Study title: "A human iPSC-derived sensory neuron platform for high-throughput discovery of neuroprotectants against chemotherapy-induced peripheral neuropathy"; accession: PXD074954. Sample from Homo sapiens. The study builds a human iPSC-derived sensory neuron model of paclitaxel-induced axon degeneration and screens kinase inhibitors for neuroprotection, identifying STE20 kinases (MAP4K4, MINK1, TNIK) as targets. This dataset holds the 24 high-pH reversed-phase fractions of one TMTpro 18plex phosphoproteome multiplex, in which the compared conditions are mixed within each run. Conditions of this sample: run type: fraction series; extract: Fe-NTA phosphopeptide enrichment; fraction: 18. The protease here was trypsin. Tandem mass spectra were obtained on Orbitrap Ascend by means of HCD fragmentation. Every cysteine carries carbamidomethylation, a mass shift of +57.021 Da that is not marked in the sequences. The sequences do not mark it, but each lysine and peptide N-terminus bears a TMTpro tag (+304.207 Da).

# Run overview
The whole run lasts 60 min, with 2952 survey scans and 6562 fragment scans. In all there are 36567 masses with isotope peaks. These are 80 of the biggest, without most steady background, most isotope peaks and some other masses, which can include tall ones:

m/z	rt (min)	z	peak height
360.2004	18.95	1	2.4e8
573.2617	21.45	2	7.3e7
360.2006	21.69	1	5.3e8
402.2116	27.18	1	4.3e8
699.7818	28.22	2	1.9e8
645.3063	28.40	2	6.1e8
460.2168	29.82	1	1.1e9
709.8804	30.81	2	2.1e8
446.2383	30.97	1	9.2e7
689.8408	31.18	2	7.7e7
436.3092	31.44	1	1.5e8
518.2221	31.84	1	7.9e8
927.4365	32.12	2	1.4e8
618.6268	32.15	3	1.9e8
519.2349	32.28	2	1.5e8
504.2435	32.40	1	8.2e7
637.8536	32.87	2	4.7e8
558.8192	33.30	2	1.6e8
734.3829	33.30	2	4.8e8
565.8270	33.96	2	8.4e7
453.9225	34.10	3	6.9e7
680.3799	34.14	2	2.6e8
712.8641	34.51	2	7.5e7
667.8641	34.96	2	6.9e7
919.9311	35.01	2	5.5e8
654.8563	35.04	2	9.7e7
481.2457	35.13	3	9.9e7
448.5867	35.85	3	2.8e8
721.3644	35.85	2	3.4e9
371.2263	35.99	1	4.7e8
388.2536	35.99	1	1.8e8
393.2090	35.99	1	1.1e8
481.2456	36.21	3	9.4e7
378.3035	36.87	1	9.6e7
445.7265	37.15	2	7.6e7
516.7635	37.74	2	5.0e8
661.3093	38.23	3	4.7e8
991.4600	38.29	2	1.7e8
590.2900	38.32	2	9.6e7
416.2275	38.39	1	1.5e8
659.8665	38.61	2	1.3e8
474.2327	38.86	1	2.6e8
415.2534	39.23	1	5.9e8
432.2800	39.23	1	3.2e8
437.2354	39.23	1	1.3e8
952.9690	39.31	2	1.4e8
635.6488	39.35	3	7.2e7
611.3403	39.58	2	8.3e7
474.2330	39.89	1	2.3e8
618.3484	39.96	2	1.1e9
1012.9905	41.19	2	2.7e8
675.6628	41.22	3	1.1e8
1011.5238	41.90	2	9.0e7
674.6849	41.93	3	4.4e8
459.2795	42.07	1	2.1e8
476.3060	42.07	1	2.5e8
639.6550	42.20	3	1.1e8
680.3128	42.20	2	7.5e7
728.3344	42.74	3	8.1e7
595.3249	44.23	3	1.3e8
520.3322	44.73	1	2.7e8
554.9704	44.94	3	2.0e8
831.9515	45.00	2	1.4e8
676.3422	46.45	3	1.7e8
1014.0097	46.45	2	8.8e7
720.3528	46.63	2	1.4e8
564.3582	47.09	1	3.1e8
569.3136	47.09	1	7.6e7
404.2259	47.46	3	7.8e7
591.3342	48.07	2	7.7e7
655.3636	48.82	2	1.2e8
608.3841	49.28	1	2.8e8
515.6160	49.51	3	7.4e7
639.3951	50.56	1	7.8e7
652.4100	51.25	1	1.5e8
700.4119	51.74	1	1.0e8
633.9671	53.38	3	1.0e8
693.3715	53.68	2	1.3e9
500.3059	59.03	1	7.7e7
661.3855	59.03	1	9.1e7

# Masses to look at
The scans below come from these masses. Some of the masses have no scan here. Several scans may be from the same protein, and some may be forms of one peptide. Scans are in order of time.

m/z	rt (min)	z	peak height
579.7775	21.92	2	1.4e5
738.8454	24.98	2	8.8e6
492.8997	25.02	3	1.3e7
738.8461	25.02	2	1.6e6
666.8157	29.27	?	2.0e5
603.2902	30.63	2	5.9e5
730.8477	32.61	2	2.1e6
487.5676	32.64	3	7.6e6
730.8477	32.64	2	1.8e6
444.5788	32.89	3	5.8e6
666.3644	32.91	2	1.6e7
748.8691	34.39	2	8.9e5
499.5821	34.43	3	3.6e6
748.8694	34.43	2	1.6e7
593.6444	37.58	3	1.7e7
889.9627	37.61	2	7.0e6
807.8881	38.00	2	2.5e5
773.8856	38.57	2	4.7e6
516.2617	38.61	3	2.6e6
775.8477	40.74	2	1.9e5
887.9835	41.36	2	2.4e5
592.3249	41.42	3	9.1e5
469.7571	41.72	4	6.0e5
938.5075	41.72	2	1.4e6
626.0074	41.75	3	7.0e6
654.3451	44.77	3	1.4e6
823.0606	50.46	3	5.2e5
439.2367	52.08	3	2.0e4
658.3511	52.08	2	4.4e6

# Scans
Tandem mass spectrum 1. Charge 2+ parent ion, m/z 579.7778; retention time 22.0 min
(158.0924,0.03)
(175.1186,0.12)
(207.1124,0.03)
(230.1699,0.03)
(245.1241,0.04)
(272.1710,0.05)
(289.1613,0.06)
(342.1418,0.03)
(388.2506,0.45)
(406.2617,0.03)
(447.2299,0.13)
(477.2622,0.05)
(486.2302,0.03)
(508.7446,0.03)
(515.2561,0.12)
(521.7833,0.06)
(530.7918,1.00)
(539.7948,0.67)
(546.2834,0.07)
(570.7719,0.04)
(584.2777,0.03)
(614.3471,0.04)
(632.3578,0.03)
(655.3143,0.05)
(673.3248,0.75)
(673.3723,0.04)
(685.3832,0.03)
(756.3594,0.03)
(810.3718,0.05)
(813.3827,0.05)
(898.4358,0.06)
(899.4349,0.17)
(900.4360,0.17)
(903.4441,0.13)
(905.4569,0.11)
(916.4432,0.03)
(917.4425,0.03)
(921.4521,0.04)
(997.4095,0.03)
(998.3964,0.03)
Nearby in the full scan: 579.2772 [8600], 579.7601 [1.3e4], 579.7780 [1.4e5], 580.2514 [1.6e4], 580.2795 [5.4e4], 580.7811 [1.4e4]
Call: T(ph)PEANSR 0.95
Source protein: Kinesin-like protein KIF1B (KIF1B, O60333)
Peak assignments: y1 = 175.1186, y4 = 447.2299, y6 = 673.3248, b1 = 486.2302, y1-17 = 158.0924, y2-17 = 245.1241, y6-18 = 655.3143, b3-98 = 614.3471, b4-98 = 685.3832, prec-98(2+) = 530.7918, prec-18(2+) = 570.7719

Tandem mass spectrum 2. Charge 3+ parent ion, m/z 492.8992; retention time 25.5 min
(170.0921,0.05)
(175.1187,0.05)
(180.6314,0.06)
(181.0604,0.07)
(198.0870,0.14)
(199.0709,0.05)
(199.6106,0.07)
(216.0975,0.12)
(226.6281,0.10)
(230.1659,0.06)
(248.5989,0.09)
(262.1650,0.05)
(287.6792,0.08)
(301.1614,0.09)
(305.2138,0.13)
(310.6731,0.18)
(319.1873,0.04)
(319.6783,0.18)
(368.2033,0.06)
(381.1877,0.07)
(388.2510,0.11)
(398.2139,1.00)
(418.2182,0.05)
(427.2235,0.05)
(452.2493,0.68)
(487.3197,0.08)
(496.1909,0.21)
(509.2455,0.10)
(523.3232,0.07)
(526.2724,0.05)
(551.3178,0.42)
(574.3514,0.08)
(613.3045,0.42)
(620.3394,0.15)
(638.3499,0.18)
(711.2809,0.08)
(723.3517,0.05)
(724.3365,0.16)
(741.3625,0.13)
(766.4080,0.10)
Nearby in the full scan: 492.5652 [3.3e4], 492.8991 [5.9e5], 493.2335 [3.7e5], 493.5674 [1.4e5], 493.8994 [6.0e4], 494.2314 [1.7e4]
Call: M(ox)VSQSQPGS(ph)R 0.99
Source protein: CLIP-associating protein 2 (CLASP2, O75122)
Peak assignments: y1 = 175.1187, y4 = 496.1909, y4(2+) = 248.5989, y6 = 711.2809, b1 = 452.2493, b2 = 551.3178, b3 = 638.3499, b4 = 766.4080, y3-98 = 301.1614, y4-98 = 398.2139, y4-98(2+) = 199.6106, y5-98 = 526.2724, y6-98 = 613.3045, y7-98 = 741.3625, b2-64 = 487.3197, b3-64 = 574.3514, b3-18 = 620.3394, a2 = 523.3232, int SQ-18 = 198.0870, int SQ = 216.0975, tag ion = 305.2138

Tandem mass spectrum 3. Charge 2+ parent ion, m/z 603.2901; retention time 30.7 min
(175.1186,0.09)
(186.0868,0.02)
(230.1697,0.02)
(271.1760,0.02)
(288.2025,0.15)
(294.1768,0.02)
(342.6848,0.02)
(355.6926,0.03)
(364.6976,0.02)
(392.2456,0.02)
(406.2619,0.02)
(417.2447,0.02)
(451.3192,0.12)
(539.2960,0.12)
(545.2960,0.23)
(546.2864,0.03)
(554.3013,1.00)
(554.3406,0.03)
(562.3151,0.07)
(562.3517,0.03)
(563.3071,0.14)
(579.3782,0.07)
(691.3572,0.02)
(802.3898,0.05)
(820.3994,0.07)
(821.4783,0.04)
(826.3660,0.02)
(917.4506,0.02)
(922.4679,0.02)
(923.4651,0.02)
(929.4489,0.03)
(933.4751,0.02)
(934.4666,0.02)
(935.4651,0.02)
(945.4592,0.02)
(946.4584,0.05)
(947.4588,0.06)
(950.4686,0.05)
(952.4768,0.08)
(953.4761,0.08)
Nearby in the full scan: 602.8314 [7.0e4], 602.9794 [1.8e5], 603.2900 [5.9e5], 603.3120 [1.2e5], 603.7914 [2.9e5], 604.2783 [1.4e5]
Call: TSS(ph)EELR 0.60; else TS(ph)SEELR 0.35
The fragments leave the site open.
Source protein: SLAIN motif-containing protein 2 (SLAIN2, Q9P270)
Peak assignments under the best match: y1 = 175.1186, y2 = 288.2025, y3 = 417.2447, y4 = 546.2864, b1 = 406.2619, y2-17 = 271.1760, b3-98 = 562.3151, b4-98 = 691.3572, b5-98 = 820.3994, b6-98 = 933.4751, prec-98(2+) = 554.3013

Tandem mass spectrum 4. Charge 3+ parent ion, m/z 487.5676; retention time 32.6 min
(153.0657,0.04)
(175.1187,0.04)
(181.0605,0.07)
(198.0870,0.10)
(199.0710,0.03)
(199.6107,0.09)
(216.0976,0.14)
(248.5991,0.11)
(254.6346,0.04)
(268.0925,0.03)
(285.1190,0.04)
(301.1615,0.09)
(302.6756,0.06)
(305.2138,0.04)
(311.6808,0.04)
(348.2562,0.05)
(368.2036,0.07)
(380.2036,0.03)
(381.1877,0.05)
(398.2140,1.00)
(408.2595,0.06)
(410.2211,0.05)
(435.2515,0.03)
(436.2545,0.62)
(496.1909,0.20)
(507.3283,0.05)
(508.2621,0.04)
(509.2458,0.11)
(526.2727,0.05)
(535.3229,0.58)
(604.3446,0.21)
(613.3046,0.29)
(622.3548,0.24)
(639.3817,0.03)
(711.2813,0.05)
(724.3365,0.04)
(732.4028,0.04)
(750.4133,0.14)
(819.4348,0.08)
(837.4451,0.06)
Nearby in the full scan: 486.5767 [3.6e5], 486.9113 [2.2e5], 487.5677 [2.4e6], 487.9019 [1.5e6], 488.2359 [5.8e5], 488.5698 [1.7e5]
Compared with scan 2, this peptide measures about 15.99 Da lighter. The peaks in common include scan 2's y1, y4, y4(2+) and y6. Moved by the same mass: scan 2's b1 to 436.2545, b2 to 535.3229, b3 to 622.3548, b4 to 750.4133.
Call: MVSQSQPGS(ph)R 0.99
Source protein: CLIP-associating protein 2 (CLASP2, O75122)
Peak assignments: y1 = 175.1187, y4 = 496.1909, y4(2+) = 248.5991, y6 = 711.2813, b1 = 436.2545, b2 = 535.3229, b3 = 622.3548, b4 = 750.4133, b5 = 837.4451, y3-98 = 301.1615, y4-98 = 398.2140, y4-98(2+) = 199.6107, y5-98 = 526.2727, y6-98 = 613.3046, b3-18 = 604.3446, b4-18 = 732.4028, b5-18 = 819.4348, a1 = 408.2595, a2 = 507.3283, int SQ-18 = 198.0870, int SQ = 216.0976, tag ion = 305.2138

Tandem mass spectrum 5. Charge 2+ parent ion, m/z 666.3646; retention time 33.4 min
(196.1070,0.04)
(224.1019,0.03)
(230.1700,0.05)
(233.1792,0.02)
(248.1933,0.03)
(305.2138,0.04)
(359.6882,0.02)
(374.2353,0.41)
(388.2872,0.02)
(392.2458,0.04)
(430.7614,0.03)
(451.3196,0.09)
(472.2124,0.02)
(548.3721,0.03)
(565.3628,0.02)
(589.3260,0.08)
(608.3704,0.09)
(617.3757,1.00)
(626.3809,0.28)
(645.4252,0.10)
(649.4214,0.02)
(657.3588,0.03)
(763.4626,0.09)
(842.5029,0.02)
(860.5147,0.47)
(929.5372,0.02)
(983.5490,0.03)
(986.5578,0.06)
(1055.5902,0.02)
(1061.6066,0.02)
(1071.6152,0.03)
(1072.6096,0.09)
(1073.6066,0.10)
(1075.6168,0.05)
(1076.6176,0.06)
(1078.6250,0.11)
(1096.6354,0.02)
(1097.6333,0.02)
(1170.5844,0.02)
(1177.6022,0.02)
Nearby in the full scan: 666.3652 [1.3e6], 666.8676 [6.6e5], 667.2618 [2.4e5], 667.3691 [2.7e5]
Call: S(ph)PGGPTK 0.95
Source protein: MAX gene-associated protein (MGA, Q8IWI9)
Peak assignments: y1 = 451.3196, y3 = 649.4214, y5 = 763.4626, y6 = 860.5147, y6(2+) = 430.7614, b1 = 472.2124, y6-18 = 842.5029, prec-98(2+) = 617.3757, prec-18(2+) = 657.3588, tag ion = 305.2138

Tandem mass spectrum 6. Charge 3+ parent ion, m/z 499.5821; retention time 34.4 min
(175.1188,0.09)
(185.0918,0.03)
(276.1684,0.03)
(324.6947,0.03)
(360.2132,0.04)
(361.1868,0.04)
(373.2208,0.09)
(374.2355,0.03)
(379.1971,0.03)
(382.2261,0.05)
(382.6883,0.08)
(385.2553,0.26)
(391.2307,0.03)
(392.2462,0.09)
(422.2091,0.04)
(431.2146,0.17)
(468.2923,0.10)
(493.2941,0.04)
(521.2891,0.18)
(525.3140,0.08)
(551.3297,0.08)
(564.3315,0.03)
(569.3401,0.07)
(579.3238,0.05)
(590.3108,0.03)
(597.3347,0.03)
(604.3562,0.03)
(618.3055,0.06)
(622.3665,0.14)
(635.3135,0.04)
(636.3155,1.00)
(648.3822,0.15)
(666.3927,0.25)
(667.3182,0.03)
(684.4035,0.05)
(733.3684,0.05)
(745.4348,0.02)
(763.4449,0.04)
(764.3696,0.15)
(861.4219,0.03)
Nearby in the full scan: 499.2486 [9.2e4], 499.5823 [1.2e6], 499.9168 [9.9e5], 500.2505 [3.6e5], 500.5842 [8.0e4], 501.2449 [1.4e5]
Call: SEDPPTT(ph)PIR 0.95; else SEDPPT(ph)TPIR 0.05
The fragments leave the site open.
Source protein: TP53-binding protein 1 (TP53BP1, Q12888)
Peak assignments under the best match: y1 = 175.1188, y3 = 385.2553, y5 = 667.3182, y6 = 764.3696, y6(2+) = 382.6883, y7 = 861.4219, y7(2+) = 431.2146, b1 = 392.2462, b2 = 521.2891, b3 = 636.3155, b4 = 733.3684, y4-98 = 468.2923, y5-98 = 569.3401, y6-98 = 666.3927, y7-98 = 763.4449, y7-98(2+) = 382.2261, y7-18(2+) = 422.2091, b3-18 = 618.3055, a2 = 493.2941

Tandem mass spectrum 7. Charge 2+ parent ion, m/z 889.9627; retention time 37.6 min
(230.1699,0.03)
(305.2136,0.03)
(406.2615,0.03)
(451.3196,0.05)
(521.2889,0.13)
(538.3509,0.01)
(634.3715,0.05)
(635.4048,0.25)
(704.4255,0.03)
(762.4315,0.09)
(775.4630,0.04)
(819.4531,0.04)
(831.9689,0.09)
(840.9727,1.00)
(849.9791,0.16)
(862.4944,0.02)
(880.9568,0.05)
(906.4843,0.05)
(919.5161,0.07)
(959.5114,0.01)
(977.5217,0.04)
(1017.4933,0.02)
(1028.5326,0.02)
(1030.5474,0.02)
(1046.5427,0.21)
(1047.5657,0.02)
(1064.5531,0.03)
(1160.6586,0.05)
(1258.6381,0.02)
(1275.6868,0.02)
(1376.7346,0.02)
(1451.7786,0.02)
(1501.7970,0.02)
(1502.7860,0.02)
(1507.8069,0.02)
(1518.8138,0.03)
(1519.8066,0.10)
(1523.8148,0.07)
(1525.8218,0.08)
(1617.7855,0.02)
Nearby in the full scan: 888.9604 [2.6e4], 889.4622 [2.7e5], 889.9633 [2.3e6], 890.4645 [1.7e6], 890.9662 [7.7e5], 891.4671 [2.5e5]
Call: TDLQGSAS(ph)PSK 0.99
Source protein: Phosphofurin acidic cluster sorting protein 1 (PACS1, Q6VY07)
Peak assignments: y1 = 451.3196, y2 = 538.3509, y3 = 635.4048, y7 = 1017.4933, y9 = 1258.6381, b1 = 406.2615, b2 = 521.2889, b3 = 634.3715, b4 = 762.4315, b5 = 819.4531, b6 = 906.4843, b7 = 977.5217, y4-98 = 704.4255, y5-98 = 775.4630, y6-98 = 862.4944, y7-98 = 919.5161, y8-98 = 1047.5657, y9-98 = 1160.6586, y10-98 = 1275.6868, b7-18 = 959.5114, b8-98 = 1046.5427, prec-98(2+) = 840.9727, prec-18(2+) = 880.9568, tag ion = 305.2136

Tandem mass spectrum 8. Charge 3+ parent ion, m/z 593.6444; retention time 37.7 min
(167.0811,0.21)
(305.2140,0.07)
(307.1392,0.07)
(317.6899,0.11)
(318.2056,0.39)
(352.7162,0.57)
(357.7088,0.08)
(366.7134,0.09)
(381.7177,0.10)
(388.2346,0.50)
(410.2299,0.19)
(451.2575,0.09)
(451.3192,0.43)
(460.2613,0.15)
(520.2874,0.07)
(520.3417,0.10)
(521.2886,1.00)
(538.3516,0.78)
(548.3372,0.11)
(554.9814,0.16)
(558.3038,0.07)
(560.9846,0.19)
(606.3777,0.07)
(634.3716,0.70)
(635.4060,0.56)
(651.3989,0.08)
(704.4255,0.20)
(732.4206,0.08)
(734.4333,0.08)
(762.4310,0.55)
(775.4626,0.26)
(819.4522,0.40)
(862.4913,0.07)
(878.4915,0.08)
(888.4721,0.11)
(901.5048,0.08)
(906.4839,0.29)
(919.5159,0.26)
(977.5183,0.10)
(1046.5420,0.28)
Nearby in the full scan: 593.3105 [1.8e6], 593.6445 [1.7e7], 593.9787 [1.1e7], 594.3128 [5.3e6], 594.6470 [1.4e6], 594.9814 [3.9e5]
Same neutral mass as scan 7, in a different charge state and at about the same time. Recurring here: scan 7's b3, b4, b5, b6, b7, y1, y2 and y3.
Call: TDLQGSAS(ph)PSK 0.99
Source protein: Phosphofurin acidic cluster sorting protein 1 (PACS1, Q6VY07)
Peak assignments: y1 = 451.3192, y2 = 538.3516, y3 = 635.4060, y3(2+) = 318.2056, b2 = 521.2886, b3 = 634.3716, b4 = 762.4310, b5 = 819.4522, b6 = 906.4839, b7 = 977.5183, y2-18 = 520.3417, y4-98 = 704.4255, y4-98(2+) = 352.7162, y5-98 = 775.4626, y5-98(2+) = 388.2346, y6-98 = 862.4913, y7-98 = 919.5159, y7-98(2+) = 460.2613, b6-18 = 888.4721, b8-98 = 1046.5420, a3 = 606.3777, a4 = 734.4333, a6 = 878.4915, prec-98(3+) = 560.9846, tag ion = 305.2140

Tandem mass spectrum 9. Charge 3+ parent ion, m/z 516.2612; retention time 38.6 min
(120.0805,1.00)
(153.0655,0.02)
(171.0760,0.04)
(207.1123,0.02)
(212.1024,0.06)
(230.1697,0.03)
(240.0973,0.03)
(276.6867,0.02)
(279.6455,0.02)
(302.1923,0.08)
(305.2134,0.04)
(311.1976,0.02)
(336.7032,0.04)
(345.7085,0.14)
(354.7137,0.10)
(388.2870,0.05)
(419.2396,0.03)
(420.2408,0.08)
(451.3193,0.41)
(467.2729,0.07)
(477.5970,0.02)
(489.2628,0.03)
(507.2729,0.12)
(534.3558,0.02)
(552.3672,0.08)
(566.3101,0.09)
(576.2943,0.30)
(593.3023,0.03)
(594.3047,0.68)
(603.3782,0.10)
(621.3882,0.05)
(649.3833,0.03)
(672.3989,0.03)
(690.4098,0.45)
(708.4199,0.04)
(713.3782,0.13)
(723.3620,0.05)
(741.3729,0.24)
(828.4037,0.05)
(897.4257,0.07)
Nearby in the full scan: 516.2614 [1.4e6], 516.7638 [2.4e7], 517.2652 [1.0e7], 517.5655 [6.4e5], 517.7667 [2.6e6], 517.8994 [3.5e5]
Call: DSSFSS(ph)TK 0.98
Source protein: A-kinase anchor protein 6 (AKAP6, Q13023)
Peak assignments: y1 = 451.3193, y2 = 552.3672, y2(2+) = 276.6867, b1 = 420.2408, b2 = 507.2729, b3 = 594.3047, b4 = 741.3729, b5 = 828.4037, y2-18 = 534.3558, y3-98 = 621.3882, y3-98(2+) = 311.1976, y4-98 = 708.4199, y4-98(2+) = 354.7137, b2-18 = 489.2628, b3-18 = 576.2943, b4-18 = 723.3620, b6-98 = 897.4257, a3 = 566.3101, a4 = 713.3782, F immonium = 120.0805, tag ion = 305.2134

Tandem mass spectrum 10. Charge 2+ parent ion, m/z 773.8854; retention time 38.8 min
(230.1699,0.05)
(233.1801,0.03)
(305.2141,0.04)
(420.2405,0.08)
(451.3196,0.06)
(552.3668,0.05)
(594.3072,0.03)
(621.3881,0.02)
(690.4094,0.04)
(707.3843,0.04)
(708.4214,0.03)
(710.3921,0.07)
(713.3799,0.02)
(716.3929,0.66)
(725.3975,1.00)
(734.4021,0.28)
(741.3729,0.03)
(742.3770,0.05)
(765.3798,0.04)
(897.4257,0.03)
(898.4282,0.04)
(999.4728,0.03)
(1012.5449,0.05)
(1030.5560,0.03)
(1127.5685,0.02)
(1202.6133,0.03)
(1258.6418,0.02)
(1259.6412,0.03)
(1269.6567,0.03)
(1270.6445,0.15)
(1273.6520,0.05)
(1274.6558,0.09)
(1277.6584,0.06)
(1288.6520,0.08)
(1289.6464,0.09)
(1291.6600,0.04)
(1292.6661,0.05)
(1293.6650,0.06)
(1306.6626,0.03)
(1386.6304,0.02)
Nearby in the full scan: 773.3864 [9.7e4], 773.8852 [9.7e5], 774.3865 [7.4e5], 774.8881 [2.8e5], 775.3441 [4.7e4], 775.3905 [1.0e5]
Call: DSSFSS(ph)TK 0.45; else DSSFS(ph)STK 0.45
The fragments leave the site open.
Source protein: A-kinase anchor protein 6 (AKAP6, Q13023)
Peak assignments under the best match: y1 = 451.3196, y2 = 552.3668, b1 = 420.2405, b3 = 594.3072, b4 = 741.3729, y3-98 = 621.3881, y4-98 = 708.4214, b6-98 = 897.4257, a4 = 713.3799, tag ion = 305.2141

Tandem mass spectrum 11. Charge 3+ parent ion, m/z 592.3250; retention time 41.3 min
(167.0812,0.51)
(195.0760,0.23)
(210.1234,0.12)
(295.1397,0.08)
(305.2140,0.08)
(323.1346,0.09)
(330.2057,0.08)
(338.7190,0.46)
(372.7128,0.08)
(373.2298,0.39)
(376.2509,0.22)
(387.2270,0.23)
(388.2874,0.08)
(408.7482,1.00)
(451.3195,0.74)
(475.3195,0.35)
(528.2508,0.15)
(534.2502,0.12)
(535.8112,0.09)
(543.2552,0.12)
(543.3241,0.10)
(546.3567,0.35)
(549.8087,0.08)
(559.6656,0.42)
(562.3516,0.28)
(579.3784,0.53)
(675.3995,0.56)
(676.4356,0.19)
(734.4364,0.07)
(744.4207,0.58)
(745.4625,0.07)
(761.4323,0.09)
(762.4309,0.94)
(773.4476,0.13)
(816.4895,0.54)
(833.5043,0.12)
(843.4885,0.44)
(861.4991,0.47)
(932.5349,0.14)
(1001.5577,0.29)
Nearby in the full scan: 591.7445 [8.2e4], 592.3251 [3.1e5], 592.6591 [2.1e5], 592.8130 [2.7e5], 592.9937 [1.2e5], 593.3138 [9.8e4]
Call: AVAESVAS(ph)PQK 0.99
Source protein: TP53-binding protein 1 (TP53BP1, Q12888)
Peak assignments: y1 = 451.3195, y2 = 579.3784, y3 = 676.4356, y3(2+) = 338.7190, b1 = 376.2509, b2 = 475.3195, b3 = 546.3567, b4 = 675.3995, b5 = 762.4309, b6 = 861.4991, b7 = 932.5349, y2-17 = 562.3516, y3-17(2+) = 330.2057, y4-98(2+) = 373.2298, y5-98 = 816.4895, y5-98(2+) = 408.7482, b5-18 = 744.4207, b6-18 = 843.4885, b8-98 = 1001.5577, a5 = 734.4364, a6 = 833.5043, prec-98(3+) = 559.6656, tag ion = 305.2140

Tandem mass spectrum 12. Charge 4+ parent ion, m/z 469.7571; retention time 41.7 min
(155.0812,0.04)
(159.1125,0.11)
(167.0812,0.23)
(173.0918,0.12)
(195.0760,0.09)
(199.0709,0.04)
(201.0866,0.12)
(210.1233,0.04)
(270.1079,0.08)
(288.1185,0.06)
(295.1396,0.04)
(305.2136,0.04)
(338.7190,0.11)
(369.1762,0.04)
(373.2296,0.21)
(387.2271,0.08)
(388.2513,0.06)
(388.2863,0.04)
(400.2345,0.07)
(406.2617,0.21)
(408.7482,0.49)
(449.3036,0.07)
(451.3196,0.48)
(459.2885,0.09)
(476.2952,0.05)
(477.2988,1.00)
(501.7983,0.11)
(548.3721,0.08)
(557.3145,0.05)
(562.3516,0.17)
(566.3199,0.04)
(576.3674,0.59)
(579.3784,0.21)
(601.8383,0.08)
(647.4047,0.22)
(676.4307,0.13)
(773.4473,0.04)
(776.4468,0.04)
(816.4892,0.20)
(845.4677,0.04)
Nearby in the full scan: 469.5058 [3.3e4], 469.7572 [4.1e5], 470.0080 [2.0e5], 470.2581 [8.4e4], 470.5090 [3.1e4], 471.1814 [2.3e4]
Against scan 11, the neutral mass is about 101.05 Da heavier. Recurring here: that scan's y1, y2, y3 and y3(2+). Shifted by that mass: scan 11's b1 to 477.2988 (b2 here), b2 to 576.3674 (b3 here), b3 to 647.4047 (b4 here), b4 to 776.4468 (b5 here).
Call: TAVAESVAS(ph)PQK 0.99
Source protein: TP53-binding protein 1 (TP53BP1, Q12888)
Peak assignments: y1 = 451.3196, y2 = 579.3784, y3 = 676.4307, y3(2+) = 338.7190, b1 = 406.2617, b2 = 477.2988, b3 = 576.3674, b4 = 647.4047, b5 = 776.4468, y2-17 = 562.3516, y4-98(2+) = 373.2296, y5-98 = 816.4892, y5-98(2+) = 408.7482, y7-98(2+) = 501.7983, y8-98(2+) = 566.3199, y9-98(2+) = 601.8383, b2-18 = 459.2885, b6-18 = 845.4677, a2 = 449.3036, a3 = 548.3721, int AE-28 = 173.0918, int AE = 201.0866, int AES-18 = 270.1079, int AES = 288.1185, tag ion = 305.2136

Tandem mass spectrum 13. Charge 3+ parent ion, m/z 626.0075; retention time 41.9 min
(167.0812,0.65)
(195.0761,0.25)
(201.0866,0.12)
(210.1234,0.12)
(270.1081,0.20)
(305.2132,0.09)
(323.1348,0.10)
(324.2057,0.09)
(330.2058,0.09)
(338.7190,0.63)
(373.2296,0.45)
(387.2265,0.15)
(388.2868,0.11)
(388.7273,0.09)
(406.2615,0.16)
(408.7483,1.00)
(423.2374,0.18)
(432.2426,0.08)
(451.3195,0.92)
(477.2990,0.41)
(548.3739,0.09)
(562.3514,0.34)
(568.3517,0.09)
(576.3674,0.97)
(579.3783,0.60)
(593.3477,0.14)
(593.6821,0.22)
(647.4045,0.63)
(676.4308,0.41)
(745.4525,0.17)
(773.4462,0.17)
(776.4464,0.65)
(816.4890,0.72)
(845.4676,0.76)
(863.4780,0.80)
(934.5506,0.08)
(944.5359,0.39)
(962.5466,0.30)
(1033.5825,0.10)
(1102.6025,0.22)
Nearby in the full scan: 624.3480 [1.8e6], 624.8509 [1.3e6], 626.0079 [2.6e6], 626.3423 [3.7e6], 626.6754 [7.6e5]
The same neutral mass as scan 12, in a different charge state and at about the same time. Shared peaks include that scan's b2, b3, b4, b5, y1, y2, y3 and y3(2+).
Call: TAVAESVAS(ph)PQK 0.99
Source protein: TP53-binding protein 1 (TP53BP1, Q12888)
Peak assignments: y1 = 451.3195, y2 = 579.3783, y3 = 676.4308, y3(2+) = 338.7190, b1 = 406.2615, b2 = 477.2990, b3 = 576.3674, b4 = 647.4045, b5 = 776.4464, b6 = 863.4780, b7 = 962.5466, b8 = 1033.5825, y2-17 = 562.3514, y3-17(2+) = 330.2058, y4-98 = 745.4525, y4-98(2+) = 373.2296, y5-98 = 816.4890, y5-98(2+) = 408.7483, b6-18 = 845.4676, b7-18 = 944.5359, b9-98 = 1102.6025, a3 = 548.3739, a7 = 934.5506, prec-98(3+) = 593.3477, int AE = 201.0866, tag ion = 305.2132, prec-98(3+) 13C = 593.6821

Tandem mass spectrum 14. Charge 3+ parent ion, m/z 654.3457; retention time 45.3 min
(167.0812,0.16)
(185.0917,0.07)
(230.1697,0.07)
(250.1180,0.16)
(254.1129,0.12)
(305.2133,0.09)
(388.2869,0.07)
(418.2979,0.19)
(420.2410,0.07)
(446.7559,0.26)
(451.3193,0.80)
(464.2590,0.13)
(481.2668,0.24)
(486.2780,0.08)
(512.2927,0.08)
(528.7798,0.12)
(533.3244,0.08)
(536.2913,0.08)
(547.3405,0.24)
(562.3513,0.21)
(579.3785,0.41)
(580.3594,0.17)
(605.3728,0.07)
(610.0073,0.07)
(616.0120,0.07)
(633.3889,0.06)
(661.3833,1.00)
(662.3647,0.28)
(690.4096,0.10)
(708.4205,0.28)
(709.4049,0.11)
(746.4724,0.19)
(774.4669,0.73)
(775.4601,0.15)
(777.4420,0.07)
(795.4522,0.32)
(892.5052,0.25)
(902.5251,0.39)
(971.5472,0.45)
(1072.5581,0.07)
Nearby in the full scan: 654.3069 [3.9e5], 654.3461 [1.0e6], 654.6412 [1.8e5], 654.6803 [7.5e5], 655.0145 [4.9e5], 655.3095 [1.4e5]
Call: LENIQS(ph)PSEQK 0.99
Source protein: A-kinase anchor protein 6 (AKAP6, Q13023)
Peak assignments: y1 = 451.3193, y2 = 579.3785, y3 = 708.4205, y4 = 795.4522, y5 = 892.5052, y5(2+) = 446.7559, b1 = 418.2979, b2 = 547.3405, b3 = 661.3833, b4 = 774.4669, b5 = 902.5251, y2-17 = 562.3513, y3-18 = 690.4096, y4-18 = 777.4420, y6-98(2+) = 481.2668, b6-98 = 971.5472, a3 = 633.3889, a4 = 746.4724, int PS-18 = 167.0812, int PS = 185.0917, tag ion = 305.2133

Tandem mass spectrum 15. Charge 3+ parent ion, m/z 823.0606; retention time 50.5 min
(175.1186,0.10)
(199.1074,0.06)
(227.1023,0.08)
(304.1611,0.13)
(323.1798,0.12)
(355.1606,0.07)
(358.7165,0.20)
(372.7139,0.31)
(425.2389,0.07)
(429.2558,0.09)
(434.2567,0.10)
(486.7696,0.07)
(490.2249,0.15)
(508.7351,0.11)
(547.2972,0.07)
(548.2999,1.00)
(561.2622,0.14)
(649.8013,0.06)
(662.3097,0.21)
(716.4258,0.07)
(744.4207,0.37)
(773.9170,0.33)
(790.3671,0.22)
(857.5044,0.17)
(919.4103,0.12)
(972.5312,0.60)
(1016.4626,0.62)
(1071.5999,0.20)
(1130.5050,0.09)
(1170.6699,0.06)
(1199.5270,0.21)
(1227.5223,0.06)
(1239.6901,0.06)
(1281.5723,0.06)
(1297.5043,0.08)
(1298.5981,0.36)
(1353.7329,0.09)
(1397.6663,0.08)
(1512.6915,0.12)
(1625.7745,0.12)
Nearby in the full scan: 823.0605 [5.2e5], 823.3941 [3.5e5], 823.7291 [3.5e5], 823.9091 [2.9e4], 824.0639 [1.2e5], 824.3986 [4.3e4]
Call: ENPVLDVVS(ph)NPEQTAGEER 0.99
Source protein: TP53-binding protein 1 (TP53BP1, Q12888)
Peak assignments: y1 = 175.1186, y2 = 304.1611, y4 = 490.2249, y5 = 561.2622, y6 = 662.3097, y7 = 790.3671, y8 = 919.4103, y9 = 1016.4626, y9(2+) = 508.7351, y10 = 1130.5050, y11 = 1297.5043, b1 = 434.2567, b2 = 548.2999, b4 = 744.4207, b5 = 857.5044, b6 = 972.5312, b7 = 1071.5999, b8 = 1170.6699, y11-98 = 1199.5270, y12-98 = 1298.5981, y12-98(2+) = 649.8013, y13-98 = 1397.6663, y14-98 = 1512.6915, y15-98 = 1625.7745, b9-98 = 1239.6901, b10-98 = 1353.7329, a4 = 716.4258, int PE-28 = 199.1074, int PE = 227.1023, int PEQ = 355.1606, int PVLD = 425.2389

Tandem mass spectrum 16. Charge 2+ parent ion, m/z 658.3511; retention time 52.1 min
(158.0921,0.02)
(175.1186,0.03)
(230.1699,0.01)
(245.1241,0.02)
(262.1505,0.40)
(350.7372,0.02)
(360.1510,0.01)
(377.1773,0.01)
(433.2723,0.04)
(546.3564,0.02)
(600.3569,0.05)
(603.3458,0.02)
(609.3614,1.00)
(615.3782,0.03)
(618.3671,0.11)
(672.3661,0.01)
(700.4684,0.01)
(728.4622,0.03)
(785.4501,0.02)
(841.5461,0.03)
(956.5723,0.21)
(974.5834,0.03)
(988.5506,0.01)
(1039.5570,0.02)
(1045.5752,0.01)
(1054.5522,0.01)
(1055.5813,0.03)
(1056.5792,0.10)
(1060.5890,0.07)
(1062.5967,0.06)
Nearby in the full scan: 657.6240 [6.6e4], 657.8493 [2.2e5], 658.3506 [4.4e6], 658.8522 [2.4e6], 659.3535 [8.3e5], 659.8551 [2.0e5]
Call: QLS(ph)LLDSR 0.99
Source protein: Dystonin (DST, Q03001)
Peak assignments: y1 = 175.1186, y2 = 262.1505, y3 = 377.1773, y5 = 603.3458, b1 = 433.2723, b2 = 546.3564, b6 = 1054.5522, y1-17 = 158.0921, y2-17 = 245.1241, y3-17 = 360.1510, y6-98 = 672.3661, y7-98 = 785.4501, b3-98 = 615.3782, b4-98 = 728.4622, b5-98 = 841.5461, b6-98 = 956.5723, prec-98(2+) = 609.3614

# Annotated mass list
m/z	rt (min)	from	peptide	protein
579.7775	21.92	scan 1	T(ph)PEANSR	KIF1B
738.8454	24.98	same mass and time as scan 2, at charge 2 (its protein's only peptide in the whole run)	M(ox)VSQSQPGS(ph)R	CLASP2 (rests on one peptide)
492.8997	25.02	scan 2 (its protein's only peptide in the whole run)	M(ox)VSQSQPGS(ph)R	CLASP2 (rests on one peptide)
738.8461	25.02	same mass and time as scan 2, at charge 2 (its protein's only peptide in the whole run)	M(ox)VSQSQPGS(ph)R	CLASP2 (rests on one peptide)
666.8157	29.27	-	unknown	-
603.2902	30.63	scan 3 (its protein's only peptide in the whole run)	TSS(ph)EELR (site uncertain)	SLAIN2 (rests on one peptide)
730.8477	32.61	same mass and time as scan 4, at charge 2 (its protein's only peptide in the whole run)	MVSQSQPGS(ph)R	CLASP2 (rests on one peptide)
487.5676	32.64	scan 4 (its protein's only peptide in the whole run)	MVSQSQPGS(ph)R	CLASP2 (rests on one peptide)
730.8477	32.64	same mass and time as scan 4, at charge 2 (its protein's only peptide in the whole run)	MVSQSQPGS(ph)R	CLASP2 (rests on one peptide)
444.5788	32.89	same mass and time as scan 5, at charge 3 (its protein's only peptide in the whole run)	S(ph)PGGPTK	MGA (rests on one peptide)
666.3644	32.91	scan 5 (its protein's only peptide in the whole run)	S(ph)PGGPTK	MGA (rests on one peptide)
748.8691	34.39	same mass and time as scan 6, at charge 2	SEDPPTT(ph)PIR (site uncertain)	TP53BP1
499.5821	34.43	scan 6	SEDPPTT(ph)PIR (site uncertain)	TP53BP1
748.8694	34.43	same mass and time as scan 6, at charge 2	SEDPPTT(ph)PIR (site uncertain)	TP53BP1
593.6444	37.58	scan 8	TDLQGSAS(ph)PSK	PACS1
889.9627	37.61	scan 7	TDLQGSAS(ph)PSK	PACS1
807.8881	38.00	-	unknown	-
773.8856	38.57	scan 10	DSSFSS(ph)TK (site uncertain)	AKAP6
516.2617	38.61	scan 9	DSSFSS(ph)TK	AKAP6
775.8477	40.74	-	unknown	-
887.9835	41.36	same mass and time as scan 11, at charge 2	AVAESVAS(ph)PQK	TP53BP1
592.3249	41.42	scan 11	AVAESVAS(ph)PQK	TP53BP1
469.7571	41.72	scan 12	TAVAESVAS(ph)PQK	TP53BP1
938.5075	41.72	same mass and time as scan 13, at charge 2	TAVAESVAS(ph)PQK	TP53BP1
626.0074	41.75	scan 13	TAVAESVAS(ph)PQK	TP53BP1
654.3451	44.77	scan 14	LENIQS(ph)PSEQK	AKAP6
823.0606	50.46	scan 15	ENPVLDVVS(ph)NPEQTAGEER	TP53BP1
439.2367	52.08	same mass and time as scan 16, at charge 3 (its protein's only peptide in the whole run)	QLS(ph)LLDSR	DST (rests on one peptide)
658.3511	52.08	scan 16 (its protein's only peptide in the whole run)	QLS(ph)LLDSR	DST (rests on one peptide)

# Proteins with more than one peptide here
- Scans 6, 11, 12, 13 and 15: 4 peptides of TP53-binding protein 1 (TP53BP1, Q12888). These scans cover residues 55-73, 1020-1031 and 1050-1059 of its 1972 residues.
- Scans 9, 10 and 14: 2 peptides of A-kinase anchor protein 6 (AKAP6, Q13023). These scans cover residues 1327-1334 and 1639-1649 of its 2319 residues.